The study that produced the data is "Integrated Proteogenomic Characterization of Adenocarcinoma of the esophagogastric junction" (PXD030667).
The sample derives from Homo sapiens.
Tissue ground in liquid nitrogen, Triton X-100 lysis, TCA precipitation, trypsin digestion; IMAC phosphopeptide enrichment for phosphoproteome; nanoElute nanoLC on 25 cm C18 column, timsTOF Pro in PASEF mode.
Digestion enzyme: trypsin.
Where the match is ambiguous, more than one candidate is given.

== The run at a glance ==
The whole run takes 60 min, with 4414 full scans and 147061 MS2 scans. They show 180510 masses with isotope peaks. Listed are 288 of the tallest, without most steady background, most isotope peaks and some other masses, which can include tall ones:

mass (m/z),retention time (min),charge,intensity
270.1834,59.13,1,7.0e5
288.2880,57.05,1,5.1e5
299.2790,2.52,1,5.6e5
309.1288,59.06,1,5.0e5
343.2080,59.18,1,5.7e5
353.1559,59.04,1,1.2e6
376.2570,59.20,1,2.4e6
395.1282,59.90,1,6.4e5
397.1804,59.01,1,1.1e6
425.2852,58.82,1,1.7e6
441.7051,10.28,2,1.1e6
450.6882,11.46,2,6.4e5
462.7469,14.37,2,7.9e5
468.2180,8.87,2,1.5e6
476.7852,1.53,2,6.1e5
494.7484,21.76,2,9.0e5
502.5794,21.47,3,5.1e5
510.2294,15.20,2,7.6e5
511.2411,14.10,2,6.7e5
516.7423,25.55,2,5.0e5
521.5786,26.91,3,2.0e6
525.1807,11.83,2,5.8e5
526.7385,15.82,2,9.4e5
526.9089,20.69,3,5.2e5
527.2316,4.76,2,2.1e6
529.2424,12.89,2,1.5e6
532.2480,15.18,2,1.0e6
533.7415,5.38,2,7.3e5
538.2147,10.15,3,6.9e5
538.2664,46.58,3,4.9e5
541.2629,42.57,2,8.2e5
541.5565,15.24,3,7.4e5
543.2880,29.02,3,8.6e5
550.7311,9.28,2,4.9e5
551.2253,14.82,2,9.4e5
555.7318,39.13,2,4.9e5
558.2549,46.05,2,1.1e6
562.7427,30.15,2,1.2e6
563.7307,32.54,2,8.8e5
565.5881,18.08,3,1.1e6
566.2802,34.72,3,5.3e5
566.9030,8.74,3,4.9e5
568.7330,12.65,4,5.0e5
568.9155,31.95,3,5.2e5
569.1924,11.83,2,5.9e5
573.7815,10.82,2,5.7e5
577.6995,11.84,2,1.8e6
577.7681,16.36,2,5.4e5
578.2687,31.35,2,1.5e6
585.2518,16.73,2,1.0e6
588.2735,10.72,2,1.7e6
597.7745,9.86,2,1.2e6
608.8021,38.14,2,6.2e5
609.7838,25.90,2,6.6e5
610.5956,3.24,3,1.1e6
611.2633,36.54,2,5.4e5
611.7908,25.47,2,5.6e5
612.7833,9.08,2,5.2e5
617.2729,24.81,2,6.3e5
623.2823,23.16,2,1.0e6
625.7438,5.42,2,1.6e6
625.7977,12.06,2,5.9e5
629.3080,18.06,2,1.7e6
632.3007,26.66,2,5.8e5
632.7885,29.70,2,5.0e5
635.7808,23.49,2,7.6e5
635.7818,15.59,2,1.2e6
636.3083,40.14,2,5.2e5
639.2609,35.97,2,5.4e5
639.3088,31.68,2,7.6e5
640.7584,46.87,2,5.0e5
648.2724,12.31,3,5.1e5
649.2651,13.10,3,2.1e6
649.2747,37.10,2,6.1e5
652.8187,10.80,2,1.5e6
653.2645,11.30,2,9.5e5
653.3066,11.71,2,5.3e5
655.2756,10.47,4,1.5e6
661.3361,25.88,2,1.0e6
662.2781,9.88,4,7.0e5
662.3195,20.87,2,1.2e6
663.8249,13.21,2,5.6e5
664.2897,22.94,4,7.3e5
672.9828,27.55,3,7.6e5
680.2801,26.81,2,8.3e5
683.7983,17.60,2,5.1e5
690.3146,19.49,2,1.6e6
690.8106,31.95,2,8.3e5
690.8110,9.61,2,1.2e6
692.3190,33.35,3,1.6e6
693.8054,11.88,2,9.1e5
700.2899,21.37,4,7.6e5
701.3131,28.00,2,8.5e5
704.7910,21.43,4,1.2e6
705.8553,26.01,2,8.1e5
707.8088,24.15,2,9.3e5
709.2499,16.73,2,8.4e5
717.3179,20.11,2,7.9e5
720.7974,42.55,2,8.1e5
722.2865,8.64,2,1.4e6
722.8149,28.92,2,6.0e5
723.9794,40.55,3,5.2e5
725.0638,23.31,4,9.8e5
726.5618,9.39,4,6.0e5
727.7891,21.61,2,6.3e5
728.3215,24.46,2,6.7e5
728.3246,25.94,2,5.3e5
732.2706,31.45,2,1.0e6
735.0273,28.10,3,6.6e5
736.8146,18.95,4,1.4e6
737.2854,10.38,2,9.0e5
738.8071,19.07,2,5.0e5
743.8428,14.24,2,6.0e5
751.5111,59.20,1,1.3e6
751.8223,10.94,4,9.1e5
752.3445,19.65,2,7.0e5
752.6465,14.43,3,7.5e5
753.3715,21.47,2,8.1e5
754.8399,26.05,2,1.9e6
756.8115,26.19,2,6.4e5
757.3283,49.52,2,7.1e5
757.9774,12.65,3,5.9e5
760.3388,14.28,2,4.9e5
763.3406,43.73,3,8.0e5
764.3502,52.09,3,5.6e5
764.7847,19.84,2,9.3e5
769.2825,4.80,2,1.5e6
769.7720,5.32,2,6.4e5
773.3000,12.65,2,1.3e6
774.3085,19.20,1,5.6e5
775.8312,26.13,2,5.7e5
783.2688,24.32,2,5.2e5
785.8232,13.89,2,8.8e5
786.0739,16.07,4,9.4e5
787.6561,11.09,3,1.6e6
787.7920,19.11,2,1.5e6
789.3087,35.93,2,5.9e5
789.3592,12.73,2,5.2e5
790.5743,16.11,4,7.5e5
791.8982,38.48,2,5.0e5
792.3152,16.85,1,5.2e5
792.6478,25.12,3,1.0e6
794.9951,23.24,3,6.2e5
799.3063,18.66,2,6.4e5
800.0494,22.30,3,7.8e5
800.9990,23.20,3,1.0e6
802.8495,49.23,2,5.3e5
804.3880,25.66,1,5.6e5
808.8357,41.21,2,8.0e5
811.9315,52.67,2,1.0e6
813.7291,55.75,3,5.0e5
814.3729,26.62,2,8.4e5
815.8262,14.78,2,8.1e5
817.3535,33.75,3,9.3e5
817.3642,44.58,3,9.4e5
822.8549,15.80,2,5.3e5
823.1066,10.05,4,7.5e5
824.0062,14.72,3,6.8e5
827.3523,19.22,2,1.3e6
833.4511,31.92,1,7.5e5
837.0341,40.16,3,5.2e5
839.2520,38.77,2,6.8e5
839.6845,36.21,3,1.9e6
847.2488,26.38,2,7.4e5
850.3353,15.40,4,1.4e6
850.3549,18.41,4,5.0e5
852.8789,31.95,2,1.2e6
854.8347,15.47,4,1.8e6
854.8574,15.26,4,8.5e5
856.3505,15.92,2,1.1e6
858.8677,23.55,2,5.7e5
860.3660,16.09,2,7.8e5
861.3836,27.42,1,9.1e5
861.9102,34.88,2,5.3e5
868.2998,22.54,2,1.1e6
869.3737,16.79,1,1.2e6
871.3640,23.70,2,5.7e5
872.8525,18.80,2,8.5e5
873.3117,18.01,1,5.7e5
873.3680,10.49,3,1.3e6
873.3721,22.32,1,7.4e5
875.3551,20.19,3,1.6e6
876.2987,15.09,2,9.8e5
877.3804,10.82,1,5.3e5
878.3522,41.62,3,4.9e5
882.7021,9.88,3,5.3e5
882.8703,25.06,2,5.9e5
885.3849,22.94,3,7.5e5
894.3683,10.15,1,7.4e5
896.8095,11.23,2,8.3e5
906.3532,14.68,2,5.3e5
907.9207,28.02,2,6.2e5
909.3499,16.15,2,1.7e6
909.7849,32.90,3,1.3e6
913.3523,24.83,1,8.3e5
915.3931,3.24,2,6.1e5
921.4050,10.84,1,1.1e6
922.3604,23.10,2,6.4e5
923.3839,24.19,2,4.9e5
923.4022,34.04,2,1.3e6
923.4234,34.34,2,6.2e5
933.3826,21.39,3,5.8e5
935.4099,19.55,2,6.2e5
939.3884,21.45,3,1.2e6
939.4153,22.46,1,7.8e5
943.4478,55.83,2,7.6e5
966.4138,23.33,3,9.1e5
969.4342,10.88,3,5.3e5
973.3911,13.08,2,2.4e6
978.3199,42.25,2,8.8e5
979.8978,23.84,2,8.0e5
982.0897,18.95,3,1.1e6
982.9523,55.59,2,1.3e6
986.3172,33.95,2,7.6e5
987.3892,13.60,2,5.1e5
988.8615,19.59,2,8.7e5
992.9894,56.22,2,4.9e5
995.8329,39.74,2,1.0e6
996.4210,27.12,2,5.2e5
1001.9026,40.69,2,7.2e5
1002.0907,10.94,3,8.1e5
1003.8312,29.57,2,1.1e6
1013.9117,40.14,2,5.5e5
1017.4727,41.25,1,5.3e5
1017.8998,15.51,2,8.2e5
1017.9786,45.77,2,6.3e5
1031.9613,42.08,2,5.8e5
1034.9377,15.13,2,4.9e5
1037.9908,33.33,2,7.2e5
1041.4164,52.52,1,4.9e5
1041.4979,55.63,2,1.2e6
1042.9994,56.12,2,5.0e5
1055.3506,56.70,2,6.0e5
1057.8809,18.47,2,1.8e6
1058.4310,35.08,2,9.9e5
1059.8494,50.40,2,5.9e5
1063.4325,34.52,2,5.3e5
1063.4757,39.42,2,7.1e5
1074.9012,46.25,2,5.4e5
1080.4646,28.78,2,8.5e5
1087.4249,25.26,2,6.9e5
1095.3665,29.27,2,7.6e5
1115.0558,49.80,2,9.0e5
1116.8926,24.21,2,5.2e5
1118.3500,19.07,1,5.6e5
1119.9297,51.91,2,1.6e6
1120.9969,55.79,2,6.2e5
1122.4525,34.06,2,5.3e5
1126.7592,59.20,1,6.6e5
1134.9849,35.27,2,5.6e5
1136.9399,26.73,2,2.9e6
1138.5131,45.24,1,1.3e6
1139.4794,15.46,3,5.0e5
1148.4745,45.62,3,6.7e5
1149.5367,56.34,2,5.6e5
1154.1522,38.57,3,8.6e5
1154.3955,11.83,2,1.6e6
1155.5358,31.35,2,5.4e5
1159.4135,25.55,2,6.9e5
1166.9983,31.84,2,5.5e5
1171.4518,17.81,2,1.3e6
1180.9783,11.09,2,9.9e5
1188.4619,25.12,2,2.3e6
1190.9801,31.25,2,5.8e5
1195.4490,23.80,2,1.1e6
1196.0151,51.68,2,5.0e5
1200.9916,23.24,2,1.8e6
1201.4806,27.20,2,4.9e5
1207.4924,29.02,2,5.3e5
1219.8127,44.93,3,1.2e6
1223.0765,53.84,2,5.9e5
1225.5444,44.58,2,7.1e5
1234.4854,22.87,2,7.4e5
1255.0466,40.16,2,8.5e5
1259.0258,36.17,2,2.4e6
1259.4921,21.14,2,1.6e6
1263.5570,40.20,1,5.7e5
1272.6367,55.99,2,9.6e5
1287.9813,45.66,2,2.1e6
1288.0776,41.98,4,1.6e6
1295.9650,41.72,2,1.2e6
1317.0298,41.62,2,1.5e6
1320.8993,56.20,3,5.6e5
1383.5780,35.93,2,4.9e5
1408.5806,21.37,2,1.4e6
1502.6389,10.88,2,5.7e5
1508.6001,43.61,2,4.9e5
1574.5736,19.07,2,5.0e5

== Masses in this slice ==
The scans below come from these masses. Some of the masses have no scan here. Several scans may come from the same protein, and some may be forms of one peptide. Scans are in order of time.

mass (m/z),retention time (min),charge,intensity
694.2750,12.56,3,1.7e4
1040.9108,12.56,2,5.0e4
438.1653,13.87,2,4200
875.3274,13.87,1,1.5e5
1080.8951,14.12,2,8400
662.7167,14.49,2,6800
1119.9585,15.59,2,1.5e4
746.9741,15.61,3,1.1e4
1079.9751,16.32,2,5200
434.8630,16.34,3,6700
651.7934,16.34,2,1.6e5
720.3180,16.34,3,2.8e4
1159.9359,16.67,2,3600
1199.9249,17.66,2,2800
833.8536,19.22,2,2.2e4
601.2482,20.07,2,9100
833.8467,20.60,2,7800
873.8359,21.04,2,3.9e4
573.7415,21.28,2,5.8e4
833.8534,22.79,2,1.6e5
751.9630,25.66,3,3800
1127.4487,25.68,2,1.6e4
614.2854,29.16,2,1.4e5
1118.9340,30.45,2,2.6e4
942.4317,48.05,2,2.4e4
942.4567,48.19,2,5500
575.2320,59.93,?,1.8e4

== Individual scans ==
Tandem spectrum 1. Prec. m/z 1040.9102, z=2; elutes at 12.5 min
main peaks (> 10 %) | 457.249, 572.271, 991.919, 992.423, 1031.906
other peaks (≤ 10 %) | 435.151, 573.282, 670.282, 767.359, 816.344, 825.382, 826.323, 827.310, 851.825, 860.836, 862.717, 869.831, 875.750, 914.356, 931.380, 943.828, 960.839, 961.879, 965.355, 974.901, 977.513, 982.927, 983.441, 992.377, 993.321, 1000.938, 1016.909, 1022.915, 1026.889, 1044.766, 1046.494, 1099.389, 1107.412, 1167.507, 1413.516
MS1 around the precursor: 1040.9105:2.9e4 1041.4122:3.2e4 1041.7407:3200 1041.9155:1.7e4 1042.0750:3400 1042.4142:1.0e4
Assignment: ASPSSPGRQDS[Phospho]DEDDGPQR (confidence 0.90)
Peak labels: 457.25: y4, 572.27: y5, 670.28: y6-NH3, 816.34: y7, 826.32: y14++, 860.84: y15-H2O++, 869.83: y15++, 914.36: y8-NH3, 931.38: y8, 961.88: y17++, 983.44: b10, 991.92: precursor-H3PO4++, 992.42: precursor-H3PO4++ 13C, 1031.91: precursor-H2O++, 1167.51: b12-H3PO4

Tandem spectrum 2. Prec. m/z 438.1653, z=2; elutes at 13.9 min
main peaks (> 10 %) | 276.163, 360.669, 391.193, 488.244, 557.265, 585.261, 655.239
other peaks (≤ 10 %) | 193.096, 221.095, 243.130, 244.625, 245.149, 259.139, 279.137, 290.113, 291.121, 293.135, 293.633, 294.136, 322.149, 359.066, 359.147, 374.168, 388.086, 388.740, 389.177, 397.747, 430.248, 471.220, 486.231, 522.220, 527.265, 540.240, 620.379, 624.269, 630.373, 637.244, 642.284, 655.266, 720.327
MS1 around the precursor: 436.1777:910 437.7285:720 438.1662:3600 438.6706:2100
Assignment: GYS[Phospho]PDTR (confidence 0.99)
Peak labels: 193.10: a2, 221.10: b2, 244.63: y4++, 259.14: y2-NH3, 276.16: y2, 279.14: y5-H3PO4++, 290.11: b3-H3PO4, 360.67: y6-H3PO4++, 374.17: y3-NH3, 388.09: b3, 389.18: precursor-H3PO4++, 391.19: y3, 471.22: y4-NH3, 488.24: y4, 557.27: y5-H3PO4, 655.24: y5, 720.33: y6-H3PO4

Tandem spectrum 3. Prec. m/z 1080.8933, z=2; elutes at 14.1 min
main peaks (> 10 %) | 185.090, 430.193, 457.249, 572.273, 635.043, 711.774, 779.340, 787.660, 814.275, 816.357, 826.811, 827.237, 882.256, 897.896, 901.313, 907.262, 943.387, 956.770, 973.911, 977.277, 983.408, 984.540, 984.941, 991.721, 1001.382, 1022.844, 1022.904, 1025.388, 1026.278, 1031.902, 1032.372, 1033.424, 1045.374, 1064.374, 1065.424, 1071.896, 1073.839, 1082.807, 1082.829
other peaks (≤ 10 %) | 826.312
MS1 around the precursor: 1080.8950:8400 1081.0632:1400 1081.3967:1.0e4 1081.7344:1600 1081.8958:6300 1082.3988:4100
Assignment: AS[Phospho]PSSPGRQDS[Phospho]DEDDGPQR (confidence 0.40); alternatively ASPSS[Phospho]PGRQDS[Phospho]DEDDGPQR (confidence 0.30); alternatively ASPS[Phospho]SPGRQDS[Phospho]DEDDGPQR (confidence 0.15); alternatively other (confidence 0.15)
Same sequence; the site is what is uncertain.
Peak labels (first sequence): 457.25: y4, 572.27: y5, 816.36: y7, 826.31: y14++, 1031.90: precursor-H3PO4++, 1045.37: y18++, 1071.90: precursor-H2O++

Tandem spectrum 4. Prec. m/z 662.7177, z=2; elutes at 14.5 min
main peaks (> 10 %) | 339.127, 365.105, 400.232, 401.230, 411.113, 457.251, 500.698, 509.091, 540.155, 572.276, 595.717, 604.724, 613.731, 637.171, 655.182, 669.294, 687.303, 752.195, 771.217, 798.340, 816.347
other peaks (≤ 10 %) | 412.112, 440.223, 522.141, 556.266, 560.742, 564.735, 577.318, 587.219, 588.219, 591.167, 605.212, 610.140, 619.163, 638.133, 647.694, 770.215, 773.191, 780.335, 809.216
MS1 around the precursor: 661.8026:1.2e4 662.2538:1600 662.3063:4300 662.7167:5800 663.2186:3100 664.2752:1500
Against scan 1, the neutral mass is about 756.38 Da lighter. Shared peaks include that scan's y4, y5 and y7.
Assignment: [Gln->pyro-Glu]-QDS[Phospho]DEDDGPQR (confidence 0.99)
Peak labels: 400.23: y3, 411.11: b4-H3PO4, 440.22: y4-NH3, 457.25: y4, 500.70: y9-H3PO4++, 509.09: b4, 540.16: b5-H3PO4, 572.28: y5, 610.14: a5, 613.73: precursor-H3PO4++, 638.13: b5, 655.18: b6-H3PO4, 669.29: y6-H2O, 687.30: y6, 770.22: b7-H3PO4, 798.34: y7-H2O, 816.35: y7

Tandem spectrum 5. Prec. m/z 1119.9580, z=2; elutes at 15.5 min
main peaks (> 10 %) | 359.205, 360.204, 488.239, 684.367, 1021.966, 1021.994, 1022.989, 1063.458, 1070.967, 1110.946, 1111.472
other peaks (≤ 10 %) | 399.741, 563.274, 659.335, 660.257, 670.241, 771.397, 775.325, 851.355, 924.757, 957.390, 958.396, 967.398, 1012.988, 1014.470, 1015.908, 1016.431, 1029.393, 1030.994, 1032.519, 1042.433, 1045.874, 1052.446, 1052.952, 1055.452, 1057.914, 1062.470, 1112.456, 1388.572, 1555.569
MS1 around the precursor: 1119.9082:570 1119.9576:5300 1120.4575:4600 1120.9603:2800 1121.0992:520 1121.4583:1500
Assignment: HAQRS[Phospho]PEASQTDS[Phospho]PVESPR (confidence 0.65); alternatively HAQRS[Phospho]PEAS[Phospho]QTDSPVESPR (confidence 0.15); alternatively HAQRS[Phospho]PEASQT[Phospho]DSPVESPR (confidence 0.10)
Same sequence; the site is what is uncertain.
Peak labels (first sequence): 359.21: y3, 488.24: y4, 659.34: b6-H3PO4, 660.26: b5, 684.37: y6, 851.36: y7, 957.39: b8, 958.40: b8 13C, 1015.91: y17++, 1042.43: y18-H2O++, 1070.97: precursor-H3PO4++, 1110.95: precursor-H2O++, 1388.57: b12, 1555.57: b13

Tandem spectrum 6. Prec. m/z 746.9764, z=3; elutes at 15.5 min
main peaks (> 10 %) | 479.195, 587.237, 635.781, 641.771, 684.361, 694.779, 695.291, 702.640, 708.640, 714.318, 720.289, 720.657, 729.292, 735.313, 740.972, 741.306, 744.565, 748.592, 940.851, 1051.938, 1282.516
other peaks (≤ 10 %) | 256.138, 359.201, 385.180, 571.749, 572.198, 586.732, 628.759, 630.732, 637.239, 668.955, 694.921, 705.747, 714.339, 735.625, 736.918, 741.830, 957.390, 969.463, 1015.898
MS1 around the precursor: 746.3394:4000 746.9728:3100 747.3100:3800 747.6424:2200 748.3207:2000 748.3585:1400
Assignment: HAQRS[Phospho]PEASQTDS[Phospho]PVESPR (confidence 0.90)
Peak labels: 359.20: y3, 479.20: b8++, 586.73: b10++, 628.76: b11-NH3++, 641.77: y11++, 684.36: y6, 694.78: b12++, 714.32: precursor-H3PO4+++, 729.29: b13-H3PO4++, 740.97: precursor-H2O+++, 741.31: precursor-NH3+++, 940.85: b16++, 957.39: b8, 969.46: y9-H3PO4, 1015.90: y17++, 1282.52: y11

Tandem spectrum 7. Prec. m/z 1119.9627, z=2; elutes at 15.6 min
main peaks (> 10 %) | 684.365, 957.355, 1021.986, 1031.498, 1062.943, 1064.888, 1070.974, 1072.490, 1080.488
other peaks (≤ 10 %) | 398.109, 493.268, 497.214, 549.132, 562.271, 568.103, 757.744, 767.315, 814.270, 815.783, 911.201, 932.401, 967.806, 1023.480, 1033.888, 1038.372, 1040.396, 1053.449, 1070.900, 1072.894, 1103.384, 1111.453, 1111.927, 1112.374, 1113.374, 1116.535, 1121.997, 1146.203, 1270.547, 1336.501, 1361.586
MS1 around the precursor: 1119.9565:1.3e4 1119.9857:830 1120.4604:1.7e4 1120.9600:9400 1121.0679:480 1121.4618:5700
Assignment: HAQRS[Phospho]PEASQTDS[Phospho]PVESPR (confidence 0.40); alternatively HAQRSPEAS[Phospho]QTDS[Phospho]PVESPR (confidence 0.10); alternatively other (confidence 0.50)
Same sequence; the site is what is uncertain.
Peak labels (first sequence): 493.27: b4, 684.37: y6, 1070.97: precursor-H3PO4++, 1111.45: precursor-NH3++

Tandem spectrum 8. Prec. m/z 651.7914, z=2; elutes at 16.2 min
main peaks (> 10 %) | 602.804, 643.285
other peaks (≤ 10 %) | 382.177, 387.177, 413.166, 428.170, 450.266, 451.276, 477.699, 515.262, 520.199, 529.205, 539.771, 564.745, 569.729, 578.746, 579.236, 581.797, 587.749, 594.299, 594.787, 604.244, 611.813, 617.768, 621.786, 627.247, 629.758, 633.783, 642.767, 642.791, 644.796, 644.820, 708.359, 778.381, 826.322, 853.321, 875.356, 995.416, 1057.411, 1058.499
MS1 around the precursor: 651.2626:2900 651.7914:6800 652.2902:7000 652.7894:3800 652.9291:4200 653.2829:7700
Assignment: RRDS[Phospho]EEFGVK (confidence 0.99)
Peak labels: 450.27: y4, 520.20: b8-H2O++, 529.21: b8++, 564.75: y9-H2O++, 569.73: b9-H2O++, 578.75: b9++, 602.80: precursor-H3PO4++, 642.79: precursor-H2O++, 643.29: precursor-NH3++, 708.36: y6, 853.32: b6, 875.36: y7, 1057.41: b8, 1058.50: b9-H3PO4

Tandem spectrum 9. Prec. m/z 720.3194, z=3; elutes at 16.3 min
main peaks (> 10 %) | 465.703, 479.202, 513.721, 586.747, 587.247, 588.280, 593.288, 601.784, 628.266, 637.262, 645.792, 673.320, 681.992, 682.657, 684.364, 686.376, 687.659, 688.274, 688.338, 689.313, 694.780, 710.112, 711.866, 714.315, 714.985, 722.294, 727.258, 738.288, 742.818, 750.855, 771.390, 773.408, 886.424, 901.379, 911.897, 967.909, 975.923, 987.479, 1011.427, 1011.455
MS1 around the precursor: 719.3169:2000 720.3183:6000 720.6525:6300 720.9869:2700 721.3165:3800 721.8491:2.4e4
Compared with scan 6, this peptide measures about 79.97 Da lighter. Shared peaks include that scan's b8++, b12++ and y6. Shifted by that mass, divided by the ion's charge: scan 6's y11++ to 601.78, y17++ to 975.92.
Assignment: HAQRS[Phospho]PEASQTDSPVESPR (confidence 0.85); alternatively other (confidence 0.15)
Peak labels: 479.20: b8++, 513.72: b9-H2O++, 586.75: b10++, 588.28: b11-H3PO4++, 601.78: y11++, 628.27: b11-H2O++, 637.26: b11++, 645.79: b12-H3PO4++, 684.36: y6, 687.66: precursor-H3PO4+++, 689.31: b13-H3PO4++, 694.78: b12++, 714.32: precursor-H2O+++, 738.29: b13++, 771.39: y7, 886.42: y8, 911.90: y16++, 975.92: y17++, 987.48: y9, 1011.46: y18++

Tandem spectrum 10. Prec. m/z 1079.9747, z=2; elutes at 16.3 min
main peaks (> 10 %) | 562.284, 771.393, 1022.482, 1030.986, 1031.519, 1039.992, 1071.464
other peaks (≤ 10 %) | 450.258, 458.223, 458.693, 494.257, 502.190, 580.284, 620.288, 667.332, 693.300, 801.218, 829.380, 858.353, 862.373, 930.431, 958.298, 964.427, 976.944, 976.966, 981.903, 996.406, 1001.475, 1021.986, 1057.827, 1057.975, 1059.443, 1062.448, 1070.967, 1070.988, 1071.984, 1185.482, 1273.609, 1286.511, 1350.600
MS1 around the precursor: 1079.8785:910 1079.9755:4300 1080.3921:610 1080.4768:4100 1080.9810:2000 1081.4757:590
Assignment: HAQRS[Phospho]PEASQTDSPVESPR (confidence 0.60); alternatively other (confidence 0.40)
Peak labels: 562.28: b5-H3PO4, 667.33: y6-NH3, 693.30: y13-NH3++, 771.39: y7, 1030.99: precursor-H3PO4++, 1070.97: precursor-H2O++, 1071.46: precursor-NH3++, 1273.61: y12

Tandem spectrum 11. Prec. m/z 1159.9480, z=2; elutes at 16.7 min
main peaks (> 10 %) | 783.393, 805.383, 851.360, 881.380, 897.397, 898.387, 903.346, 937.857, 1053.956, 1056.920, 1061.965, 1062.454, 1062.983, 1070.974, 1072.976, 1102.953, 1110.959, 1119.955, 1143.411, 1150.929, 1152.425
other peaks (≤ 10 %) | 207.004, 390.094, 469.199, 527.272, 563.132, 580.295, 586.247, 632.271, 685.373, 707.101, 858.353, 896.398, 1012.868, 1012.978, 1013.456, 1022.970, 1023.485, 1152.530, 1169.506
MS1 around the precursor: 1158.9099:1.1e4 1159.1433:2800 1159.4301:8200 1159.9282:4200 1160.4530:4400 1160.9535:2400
Assignment: HAQRS[Phospho]PEAS[Phospho]QTDSPVES[Phospho]PR (confidence 0.10); alternatively HAQRSPEAS[Phospho]QTDS[Phospho]PVES[Phospho]PR (confidence 0.10); alternatively HAQRSPEAS[Phospho]QT[Phospho]DSPVES[Phospho]PR (confidence 0.10); alternatively HAQRS[Phospho]PEASQTDS[Phospho]PVES[Phospho]PR (confidence 0.05); alternatively other (confidence 0.65)
Same sequence; the site is what is uncertain.
Peak labels (first sequence): 851.36: y7, 1110.96: precursor-H3PO4++, 1150.93: precursor-H2O++

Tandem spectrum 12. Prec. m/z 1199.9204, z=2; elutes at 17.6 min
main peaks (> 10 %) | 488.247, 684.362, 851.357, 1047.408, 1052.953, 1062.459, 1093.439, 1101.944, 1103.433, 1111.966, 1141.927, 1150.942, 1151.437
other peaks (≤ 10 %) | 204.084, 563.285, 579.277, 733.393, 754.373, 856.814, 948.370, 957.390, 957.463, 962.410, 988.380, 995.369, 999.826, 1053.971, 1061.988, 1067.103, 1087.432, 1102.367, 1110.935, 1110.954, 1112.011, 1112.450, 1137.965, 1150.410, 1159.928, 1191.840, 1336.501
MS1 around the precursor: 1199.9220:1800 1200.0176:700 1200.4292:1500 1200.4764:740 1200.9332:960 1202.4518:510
Assignment: HAQRS[Phospho]PEAS[Phospho]QT[Phospho]DS[Phospho]PVESPR (confidence 0.50); alternatively other (confidence 0.50)
Peak labels: 488.25: y4, 684.36: y6, 851.36: y7, 948.37: y8-H2O, 957.39: b8, 1150.94: precursor-H3PO4++, 1151.44: precursor-H3PO4++ 13C

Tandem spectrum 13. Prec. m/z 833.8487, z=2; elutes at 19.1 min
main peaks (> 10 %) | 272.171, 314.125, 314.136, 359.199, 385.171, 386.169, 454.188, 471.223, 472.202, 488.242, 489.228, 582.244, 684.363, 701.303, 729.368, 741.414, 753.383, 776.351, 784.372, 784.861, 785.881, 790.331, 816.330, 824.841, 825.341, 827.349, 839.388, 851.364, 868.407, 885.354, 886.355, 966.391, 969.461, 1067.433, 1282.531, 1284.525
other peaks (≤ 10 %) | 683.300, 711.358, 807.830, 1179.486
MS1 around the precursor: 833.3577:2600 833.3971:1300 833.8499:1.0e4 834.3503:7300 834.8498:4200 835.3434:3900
Compared with scan 6, this peptide measures about 572.22 Da lighter. Shared peaks include that scan's y3, y6 and y11. Shifted by that mass: scan 6's b8 to 385.17 (b4 here).
Assignment: SPEASQTDS[Phospho]PVESPR (confidence 0.99)
Peak labels: 272.17: y2, 314.14: b3, 359.20: y3, 385.17: b4, 454.19: b5-H2O, 471.22: y4-NH3, 472.20: b5, 488.24: y4, 582.24: b6-H2O, 683.30: b7-H2O, 684.36: y6, 701.30: b7, 753.38: y7-H3PO4, 784.86: precursor-H3PO4++, 790.33: y14++, 816.33: b8, 824.84: precursor-H2O++, 825.34: precursor-NH3++, 851.36: y7, 868.41: y8-H3PO4, 885.35: b9-H3PO4, 966.39: y8, 969.46: y9-H3PO4, 1067.43: y9, 1282.53: y11

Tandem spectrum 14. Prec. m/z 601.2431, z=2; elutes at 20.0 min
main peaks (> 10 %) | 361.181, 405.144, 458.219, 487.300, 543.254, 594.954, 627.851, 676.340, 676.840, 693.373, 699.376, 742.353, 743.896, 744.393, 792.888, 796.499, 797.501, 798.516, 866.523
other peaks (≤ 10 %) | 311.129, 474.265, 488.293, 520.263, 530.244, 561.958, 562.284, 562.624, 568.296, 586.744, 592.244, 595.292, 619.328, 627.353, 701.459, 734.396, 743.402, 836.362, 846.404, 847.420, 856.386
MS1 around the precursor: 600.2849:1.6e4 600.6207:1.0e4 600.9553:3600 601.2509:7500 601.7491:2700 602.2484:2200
Assignment: STS[Phospho]M[Oxidation]PQLGER (confidence 0.70); alternatively S[Phospho]TSM[Oxidation]PQLGER (confidence 0.20); alternatively ST[Phospho]SM[Oxidation]PQLGER (confidence 0.05)
Same sequence; the site is what is uncertain.
Peak labels (first sequence): 361.18: y3, 405.14: b4-H3PO4, 458.22: y8-H3PO4++, 474.27: y4, 592.24: precursor-H2O++, 699.38: y6, 846.40: y7

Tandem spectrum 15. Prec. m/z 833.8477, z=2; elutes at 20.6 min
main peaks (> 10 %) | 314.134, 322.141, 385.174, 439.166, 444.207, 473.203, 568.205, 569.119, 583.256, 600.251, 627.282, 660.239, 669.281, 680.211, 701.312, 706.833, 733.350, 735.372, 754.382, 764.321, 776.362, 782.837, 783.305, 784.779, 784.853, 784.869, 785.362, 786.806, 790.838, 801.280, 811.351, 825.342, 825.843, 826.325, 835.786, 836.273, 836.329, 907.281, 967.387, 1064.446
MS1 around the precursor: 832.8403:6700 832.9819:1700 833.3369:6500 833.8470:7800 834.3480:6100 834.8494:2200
Same precursor as scan 13. A modification may sit on another residue here, which would move the fragments between the two sites. Recurring here: that scan's b3, b4 and b7.
Assignment: SPEASQTDSPVES[Phospho]PR (confidence 0.98)
Peak labels: 314.13: b3, 385.17: b4, 439.17: y3, 568.21: y4, 600.25: b6, 701.31: b7, 764.32: y6, 784.87: precursor-H3PO4++, 825.34: precursor-NH3++, 825.84: precursor-NH3++ 13C

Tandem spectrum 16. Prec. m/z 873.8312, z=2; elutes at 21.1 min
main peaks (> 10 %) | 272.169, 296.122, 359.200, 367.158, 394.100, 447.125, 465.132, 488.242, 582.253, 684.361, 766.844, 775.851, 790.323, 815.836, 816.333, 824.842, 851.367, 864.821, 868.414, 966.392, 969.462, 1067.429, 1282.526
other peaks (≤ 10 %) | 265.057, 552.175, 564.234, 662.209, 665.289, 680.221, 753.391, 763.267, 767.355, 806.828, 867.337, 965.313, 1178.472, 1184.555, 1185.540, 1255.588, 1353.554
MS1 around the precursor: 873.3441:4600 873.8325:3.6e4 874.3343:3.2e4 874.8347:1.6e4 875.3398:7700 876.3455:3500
Compared with scan 13, the neutral mass is about 79.96 Da heavier. Shared peaks include scan 13's y3, y4, y6, y7, y8, y9, y11 and y14++. Moved by the same mass: scan 13's b3 to 394.10, b4 to 465.13, b5 to 552.18.
Assignment: S[Phospho]PEASQTDS[Phospho]PVESPR (confidence 0.99)
Peak labels: 265.06: b2, 272.17: y2, 296.12: b3-H3PO4, 359.20: y3, 367.16: b4-H3PO4, 394.10: b3, 447.13: b4-H2O, 465.13: b4, 488.24: y4, 552.18: b5, 582.25: b6-H3PO4, 662.21: b6-H2O, 680.22: b6, 684.36: y6, 753.39: y7-H3PO4, 763.27: b7-H2O, 790.32: y14++, 824.84: precursor-H3PO4++, 851.37: y7, 864.82: precursor-H2O++, 868.41: y8-H3PO4, 965.31: b9-H3PO4, 966.39: y8, 969.46: y9-H3PO4, 1067.43: y9, 1178.47: y10-NH3, 1184.56: y11-H3PO4, 1255.59: y12-H3PO4, 1282.53: y11, 1353.55: y12

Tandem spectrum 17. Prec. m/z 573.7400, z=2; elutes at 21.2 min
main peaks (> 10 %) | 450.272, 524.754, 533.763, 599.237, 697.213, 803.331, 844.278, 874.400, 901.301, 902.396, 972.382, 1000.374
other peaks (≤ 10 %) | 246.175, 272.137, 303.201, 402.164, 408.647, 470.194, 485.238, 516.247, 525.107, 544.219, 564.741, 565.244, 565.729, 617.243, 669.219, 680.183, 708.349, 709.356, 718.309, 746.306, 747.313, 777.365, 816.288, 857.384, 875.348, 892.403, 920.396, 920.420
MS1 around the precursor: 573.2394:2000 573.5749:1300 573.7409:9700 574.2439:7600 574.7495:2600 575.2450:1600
Relative to scan 8, the neutral mass is about 156.10 Da lighter. Shared peaks include scan 8's y4, y6 and y7. Moved by the same mass: that scan's b6 to 697.21 (b5 here), b8 to 901.30 (b7 here).
Assignment: RDS[Phospho]EEFGVK (confidence 0.99)
Peak labels: 246.18: y2, 272.14: b2, 303.20: y3, 402.16: b7-H3PO4++, 450.27: y4, 470.19: b4-H3PO4, 524.75: precursor-H3PO4++, 564.74: precursor-H2O++, 565.24: precursor-H2O++ 13C, 599.24: b5-H3PO4, 669.22: a5, 680.18: b5-NH3, 697.21: b5, 708.35: y6, 746.31: b6-H3PO4, 777.37: y7-H3PO4, 803.33: b7-H3PO4, 816.29: a6, 844.28: b6, 875.35: y7, 892.40: y8-H3PO4, 901.30: b7, 902.40: b8-H3PO4, 972.38: y8-H2O, 1000.37: b8

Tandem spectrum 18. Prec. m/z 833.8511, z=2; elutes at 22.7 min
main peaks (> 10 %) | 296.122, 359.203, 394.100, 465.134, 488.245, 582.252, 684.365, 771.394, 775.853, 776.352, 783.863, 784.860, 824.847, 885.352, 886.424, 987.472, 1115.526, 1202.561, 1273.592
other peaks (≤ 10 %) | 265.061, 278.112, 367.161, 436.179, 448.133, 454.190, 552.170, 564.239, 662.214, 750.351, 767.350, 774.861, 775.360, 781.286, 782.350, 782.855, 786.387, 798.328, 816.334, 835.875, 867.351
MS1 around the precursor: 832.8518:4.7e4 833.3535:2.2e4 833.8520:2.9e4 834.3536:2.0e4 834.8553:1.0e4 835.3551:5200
The same precursor as scan 13, but 4 min later. A modification may sit on another residue here, which would move the fragments between the two sites. The peaks in common include that scan's y3, y4 and y6.
Assignment: S[Phospho]PEASQTDSPVESPR (confidence 0.99)
Peak labels: 265.06: b2, 296.12: b3-H3PO4, 359.20: y3, 367.16: b4-H3PO4, 394.10: b3, 454.19: b5-H3PO4, 465.13: b4, 488.25: y4, 552.17: b5, 582.25: b6-H3PO4, 662.21: b6-H2O, 684.37: y6, 750.35: y14++, 771.39: y7, 784.86: precursor-H3PO4++, 798.33: b8-H3PO4, 824.85: precursor-H2O++, 885.35: b9-H3PO4, 886.42: y8, 987.47: y9, 1115.53: y10, 1202.56: y11, 1273.59: y12

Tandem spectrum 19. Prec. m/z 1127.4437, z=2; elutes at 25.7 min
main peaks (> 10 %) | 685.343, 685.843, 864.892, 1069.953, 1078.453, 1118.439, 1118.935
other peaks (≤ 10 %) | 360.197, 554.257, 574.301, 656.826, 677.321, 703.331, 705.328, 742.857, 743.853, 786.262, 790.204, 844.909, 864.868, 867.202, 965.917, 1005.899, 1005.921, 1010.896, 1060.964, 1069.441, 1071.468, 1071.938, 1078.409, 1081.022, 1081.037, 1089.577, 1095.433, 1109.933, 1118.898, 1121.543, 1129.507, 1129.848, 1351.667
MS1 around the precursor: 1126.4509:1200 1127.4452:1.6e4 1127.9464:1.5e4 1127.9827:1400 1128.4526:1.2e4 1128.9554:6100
Assignment: QDS[Phospho]DEDDGPQRVEEVDQGR (confidence 0.90)
Peak labels: 360.20: y3, 574.30: y5, 656.83: y11++, 685.34: y12++, 703.33: y6, 742.86: y13++, 864.89: y15++, 867.20: b7-H2O, 1005.90: y17++, 1078.45: precursor-H3PO4++, 1118.44: precursor-H2O++, 1118.94: precursor-NH3++, 1351.67: y12-H2O

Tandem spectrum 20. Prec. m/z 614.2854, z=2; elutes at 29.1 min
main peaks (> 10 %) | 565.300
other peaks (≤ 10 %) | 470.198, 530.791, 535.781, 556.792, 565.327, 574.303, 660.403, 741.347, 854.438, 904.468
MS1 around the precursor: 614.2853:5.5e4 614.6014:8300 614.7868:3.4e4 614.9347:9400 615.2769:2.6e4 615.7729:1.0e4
Assignment: S[Phospho]REDLSALTR (confidence 0.99)
Peak labels: 470.20: b4-H3PO4, 530.79: y9++, 565.30: precursor-H3PO4++, 660.40: y6, 741.35: b7-H3PO4, 854.44: b8-H3PO4, 904.47: y8

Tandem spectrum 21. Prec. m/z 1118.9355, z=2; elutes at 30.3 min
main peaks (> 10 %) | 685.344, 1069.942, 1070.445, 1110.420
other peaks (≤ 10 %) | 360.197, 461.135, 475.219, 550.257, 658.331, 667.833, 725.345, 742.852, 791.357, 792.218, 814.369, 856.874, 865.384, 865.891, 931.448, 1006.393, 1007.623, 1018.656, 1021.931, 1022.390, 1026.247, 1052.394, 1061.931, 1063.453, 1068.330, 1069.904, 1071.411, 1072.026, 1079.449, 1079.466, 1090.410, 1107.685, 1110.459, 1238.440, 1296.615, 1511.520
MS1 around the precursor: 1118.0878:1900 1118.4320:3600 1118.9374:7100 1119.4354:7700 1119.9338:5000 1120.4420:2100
Against scan 19, this peptide measures about 17.02 Da lighter. The peaks in common include that scan's y3, y12++ and y13++.
Assignment: [Gln->pyro-Glu]-QDS[Phospho]DEDDGPQRVEEVDQGR (confidence 0.90)
Peak labels: 360.20: y3, 475.22: y4, 685.34: y12++, 742.85: y13++, 791.36: y14-H2O++, 814.37: y7-H2O, 931.45: y8, 1069.94: precursor-H3PO4++, 1070.45: precursor-H3PO4++ 13C, 1110.42: precursor-NH3++

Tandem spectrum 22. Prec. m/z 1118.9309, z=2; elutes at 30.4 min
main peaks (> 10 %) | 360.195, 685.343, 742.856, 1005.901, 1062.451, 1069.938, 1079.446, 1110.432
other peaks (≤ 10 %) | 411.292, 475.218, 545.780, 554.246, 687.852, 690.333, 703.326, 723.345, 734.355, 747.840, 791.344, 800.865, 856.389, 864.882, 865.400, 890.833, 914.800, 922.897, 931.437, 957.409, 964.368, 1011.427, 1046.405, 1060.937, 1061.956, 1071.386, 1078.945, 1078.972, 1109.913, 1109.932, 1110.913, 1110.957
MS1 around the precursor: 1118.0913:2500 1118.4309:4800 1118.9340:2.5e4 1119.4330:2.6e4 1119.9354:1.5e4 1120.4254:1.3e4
The same precursor as scan 21 and at about the same time. Recurring here: scan 21's y3, y4, y8, y12++ and y13++.
Assignment: [Gln->pyro-Glu]-QDS[Phospho]DEDDGPQRVEEVDQGR (confidence 0.90)
Peak labels: 360.20: y3, 475.22: y4, 685.34: y12++, 703.33: y6, 734.36: y13-NH3++, 742.86: y13++, 791.34: y14-H2O++, 856.39: y15-NH3++, 864.88: y15++, 931.44: y8, 1005.90: y17++, 1069.94: precursor-H3PO4++, 1109.93: precursor-H2O++, 1110.43: precursor-NH3++

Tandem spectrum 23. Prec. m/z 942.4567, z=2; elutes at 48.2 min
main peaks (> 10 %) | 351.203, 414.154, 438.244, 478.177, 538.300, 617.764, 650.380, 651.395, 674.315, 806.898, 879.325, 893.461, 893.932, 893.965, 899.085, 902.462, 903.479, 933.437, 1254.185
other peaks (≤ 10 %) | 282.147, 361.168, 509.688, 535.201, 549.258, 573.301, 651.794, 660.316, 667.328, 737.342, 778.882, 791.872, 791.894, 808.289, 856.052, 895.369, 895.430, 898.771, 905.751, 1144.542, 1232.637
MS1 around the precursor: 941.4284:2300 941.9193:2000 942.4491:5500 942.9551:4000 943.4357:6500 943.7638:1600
Assignment: RS[Phospho]PGGGSEANGLALVSGFK (confidence 0.85); alternatively other (confidence 0.15)
Peak labels: 351.20: y3, 478.18: b4, 535.20: b5, 617.76: b13++, 650.38: y6, 674.32: b14++, 808.29: b8, 879.33: b9, 893.46: precursor-H3PO4++, 893.97: precursor-H3PO4++ 13C, 933.44: precursor-H2O++

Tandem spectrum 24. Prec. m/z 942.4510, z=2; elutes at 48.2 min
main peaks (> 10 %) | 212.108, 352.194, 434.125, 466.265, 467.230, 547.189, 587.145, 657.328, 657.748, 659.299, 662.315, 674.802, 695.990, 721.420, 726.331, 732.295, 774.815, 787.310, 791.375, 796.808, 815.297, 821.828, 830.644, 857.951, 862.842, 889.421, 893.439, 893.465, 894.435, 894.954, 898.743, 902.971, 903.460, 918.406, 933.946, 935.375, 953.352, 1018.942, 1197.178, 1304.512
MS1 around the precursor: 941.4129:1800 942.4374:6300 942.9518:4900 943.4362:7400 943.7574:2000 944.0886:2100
Assignment: RS[Phospho]PGGGSEANGLALVSGFK (confidence 0.40); alternatively RSPGGGS[Phospho]EANGLALVSGFK (confidence 0.15); alternatively other (confidence 0.45)
Same sequence; the site is what is uncertain.
Peak labels (first sequence): 721.42: y7, 893.47: precursor-H3PO4++, 933.95: precursor-NH3++

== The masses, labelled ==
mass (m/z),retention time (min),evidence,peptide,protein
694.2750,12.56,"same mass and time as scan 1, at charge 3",ASPSSPGRQDS[Phospho]DEDDGPQR,TJP3
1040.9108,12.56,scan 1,ASPSSPGRQDS[Phospho]DEDDGPQR,TJP3
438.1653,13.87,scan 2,GYS[Phospho]PDTR,TJP3
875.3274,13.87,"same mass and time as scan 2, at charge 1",GYS[Phospho]PDTR,TJP3
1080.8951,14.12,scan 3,AS[Phospho]PSSPGRQDS[Phospho]DEDDGPQR (site uncertain),TJP3
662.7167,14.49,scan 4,[Gln->pyro-Glu]-QDS[Phospho]DEDDGPQR,TJP3
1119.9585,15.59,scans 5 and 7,HAQRS[Phospho]PEASQTDS[Phospho]PVESPR (site uncertain),TJP3
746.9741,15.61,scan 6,HAQRS[Phospho]PEASQTDS[Phospho]PVESPR,TJP3
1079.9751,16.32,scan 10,HAQRS[Phospho]PEASQTDSPVESPR (uncertain),"TJP3, if the peptide is right"
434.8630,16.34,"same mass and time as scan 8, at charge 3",RRDS[Phospho]EEFGVK,TJP3
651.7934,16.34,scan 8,RRDS[Phospho]EEFGVK,TJP3
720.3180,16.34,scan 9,HAQRS[Phospho]PEASQTDSPVESPR,TJP3
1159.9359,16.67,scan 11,HAQRS[Phospho]PEAS[Phospho]QTDSPVES[Phospho]PR (only a guess),"TJP3, if the peptide is right"
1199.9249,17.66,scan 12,HAQRS[Phospho]PEAS[Phospho]QT[Phospho]DS[Phospho]PVESPR (uncertain),"TJP3, if the peptide is right"
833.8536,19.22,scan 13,SPEASQTDS[Phospho]PVESPR,TJP3
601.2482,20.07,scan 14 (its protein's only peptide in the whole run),STS[Phospho]M[Oxidation]PQLGER (site uncertain),PCTP (rests on one peptide)
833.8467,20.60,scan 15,SPEASQTDSPVES[Phospho]PR,TJP3
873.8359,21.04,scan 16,S[Phospho]PEASQTDS[Phospho]PVESPR,TJP3
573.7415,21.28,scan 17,RDS[Phospho]EEFGVK,TJP3
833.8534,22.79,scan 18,S[Phospho]PEASQTDSPVESPR,TJP3
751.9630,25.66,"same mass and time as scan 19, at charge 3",QDS[Phospho]DEDDGPQRVEEVDQGR,TJP3
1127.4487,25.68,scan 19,QDS[Phospho]DEDDGPQRVEEVDQGR,TJP3
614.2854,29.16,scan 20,S[Phospho]REDLSALTR,TJP3
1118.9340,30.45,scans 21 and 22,[Gln->pyro-Glu]-QDS[Phospho]DEDDGPQRVEEVDQGR,TJP3
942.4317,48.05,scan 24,RS[Phospho]PGGGSEANGLALVSGFK (only a guess),"TJP3, if the peptide is right"
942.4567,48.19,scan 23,RS[Phospho]PGGGSEANGLALVSGFK,TJP3
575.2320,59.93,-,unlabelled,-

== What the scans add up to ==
- Scans 1, 2, 3, 4, 5, 6, 8, 9, 13, 15, 16, 17, 18, 19, 20, 21, 22 and 23: 10 peptides of Tight junction protein ZO-3 (TJP3, O95049). These scans cover residues 102-128, 163-181, 200-209, 315-333, 376-382 and 591-600 of its 919 residues. Scans 7, 10, 11, 12 and 24 may belong here too.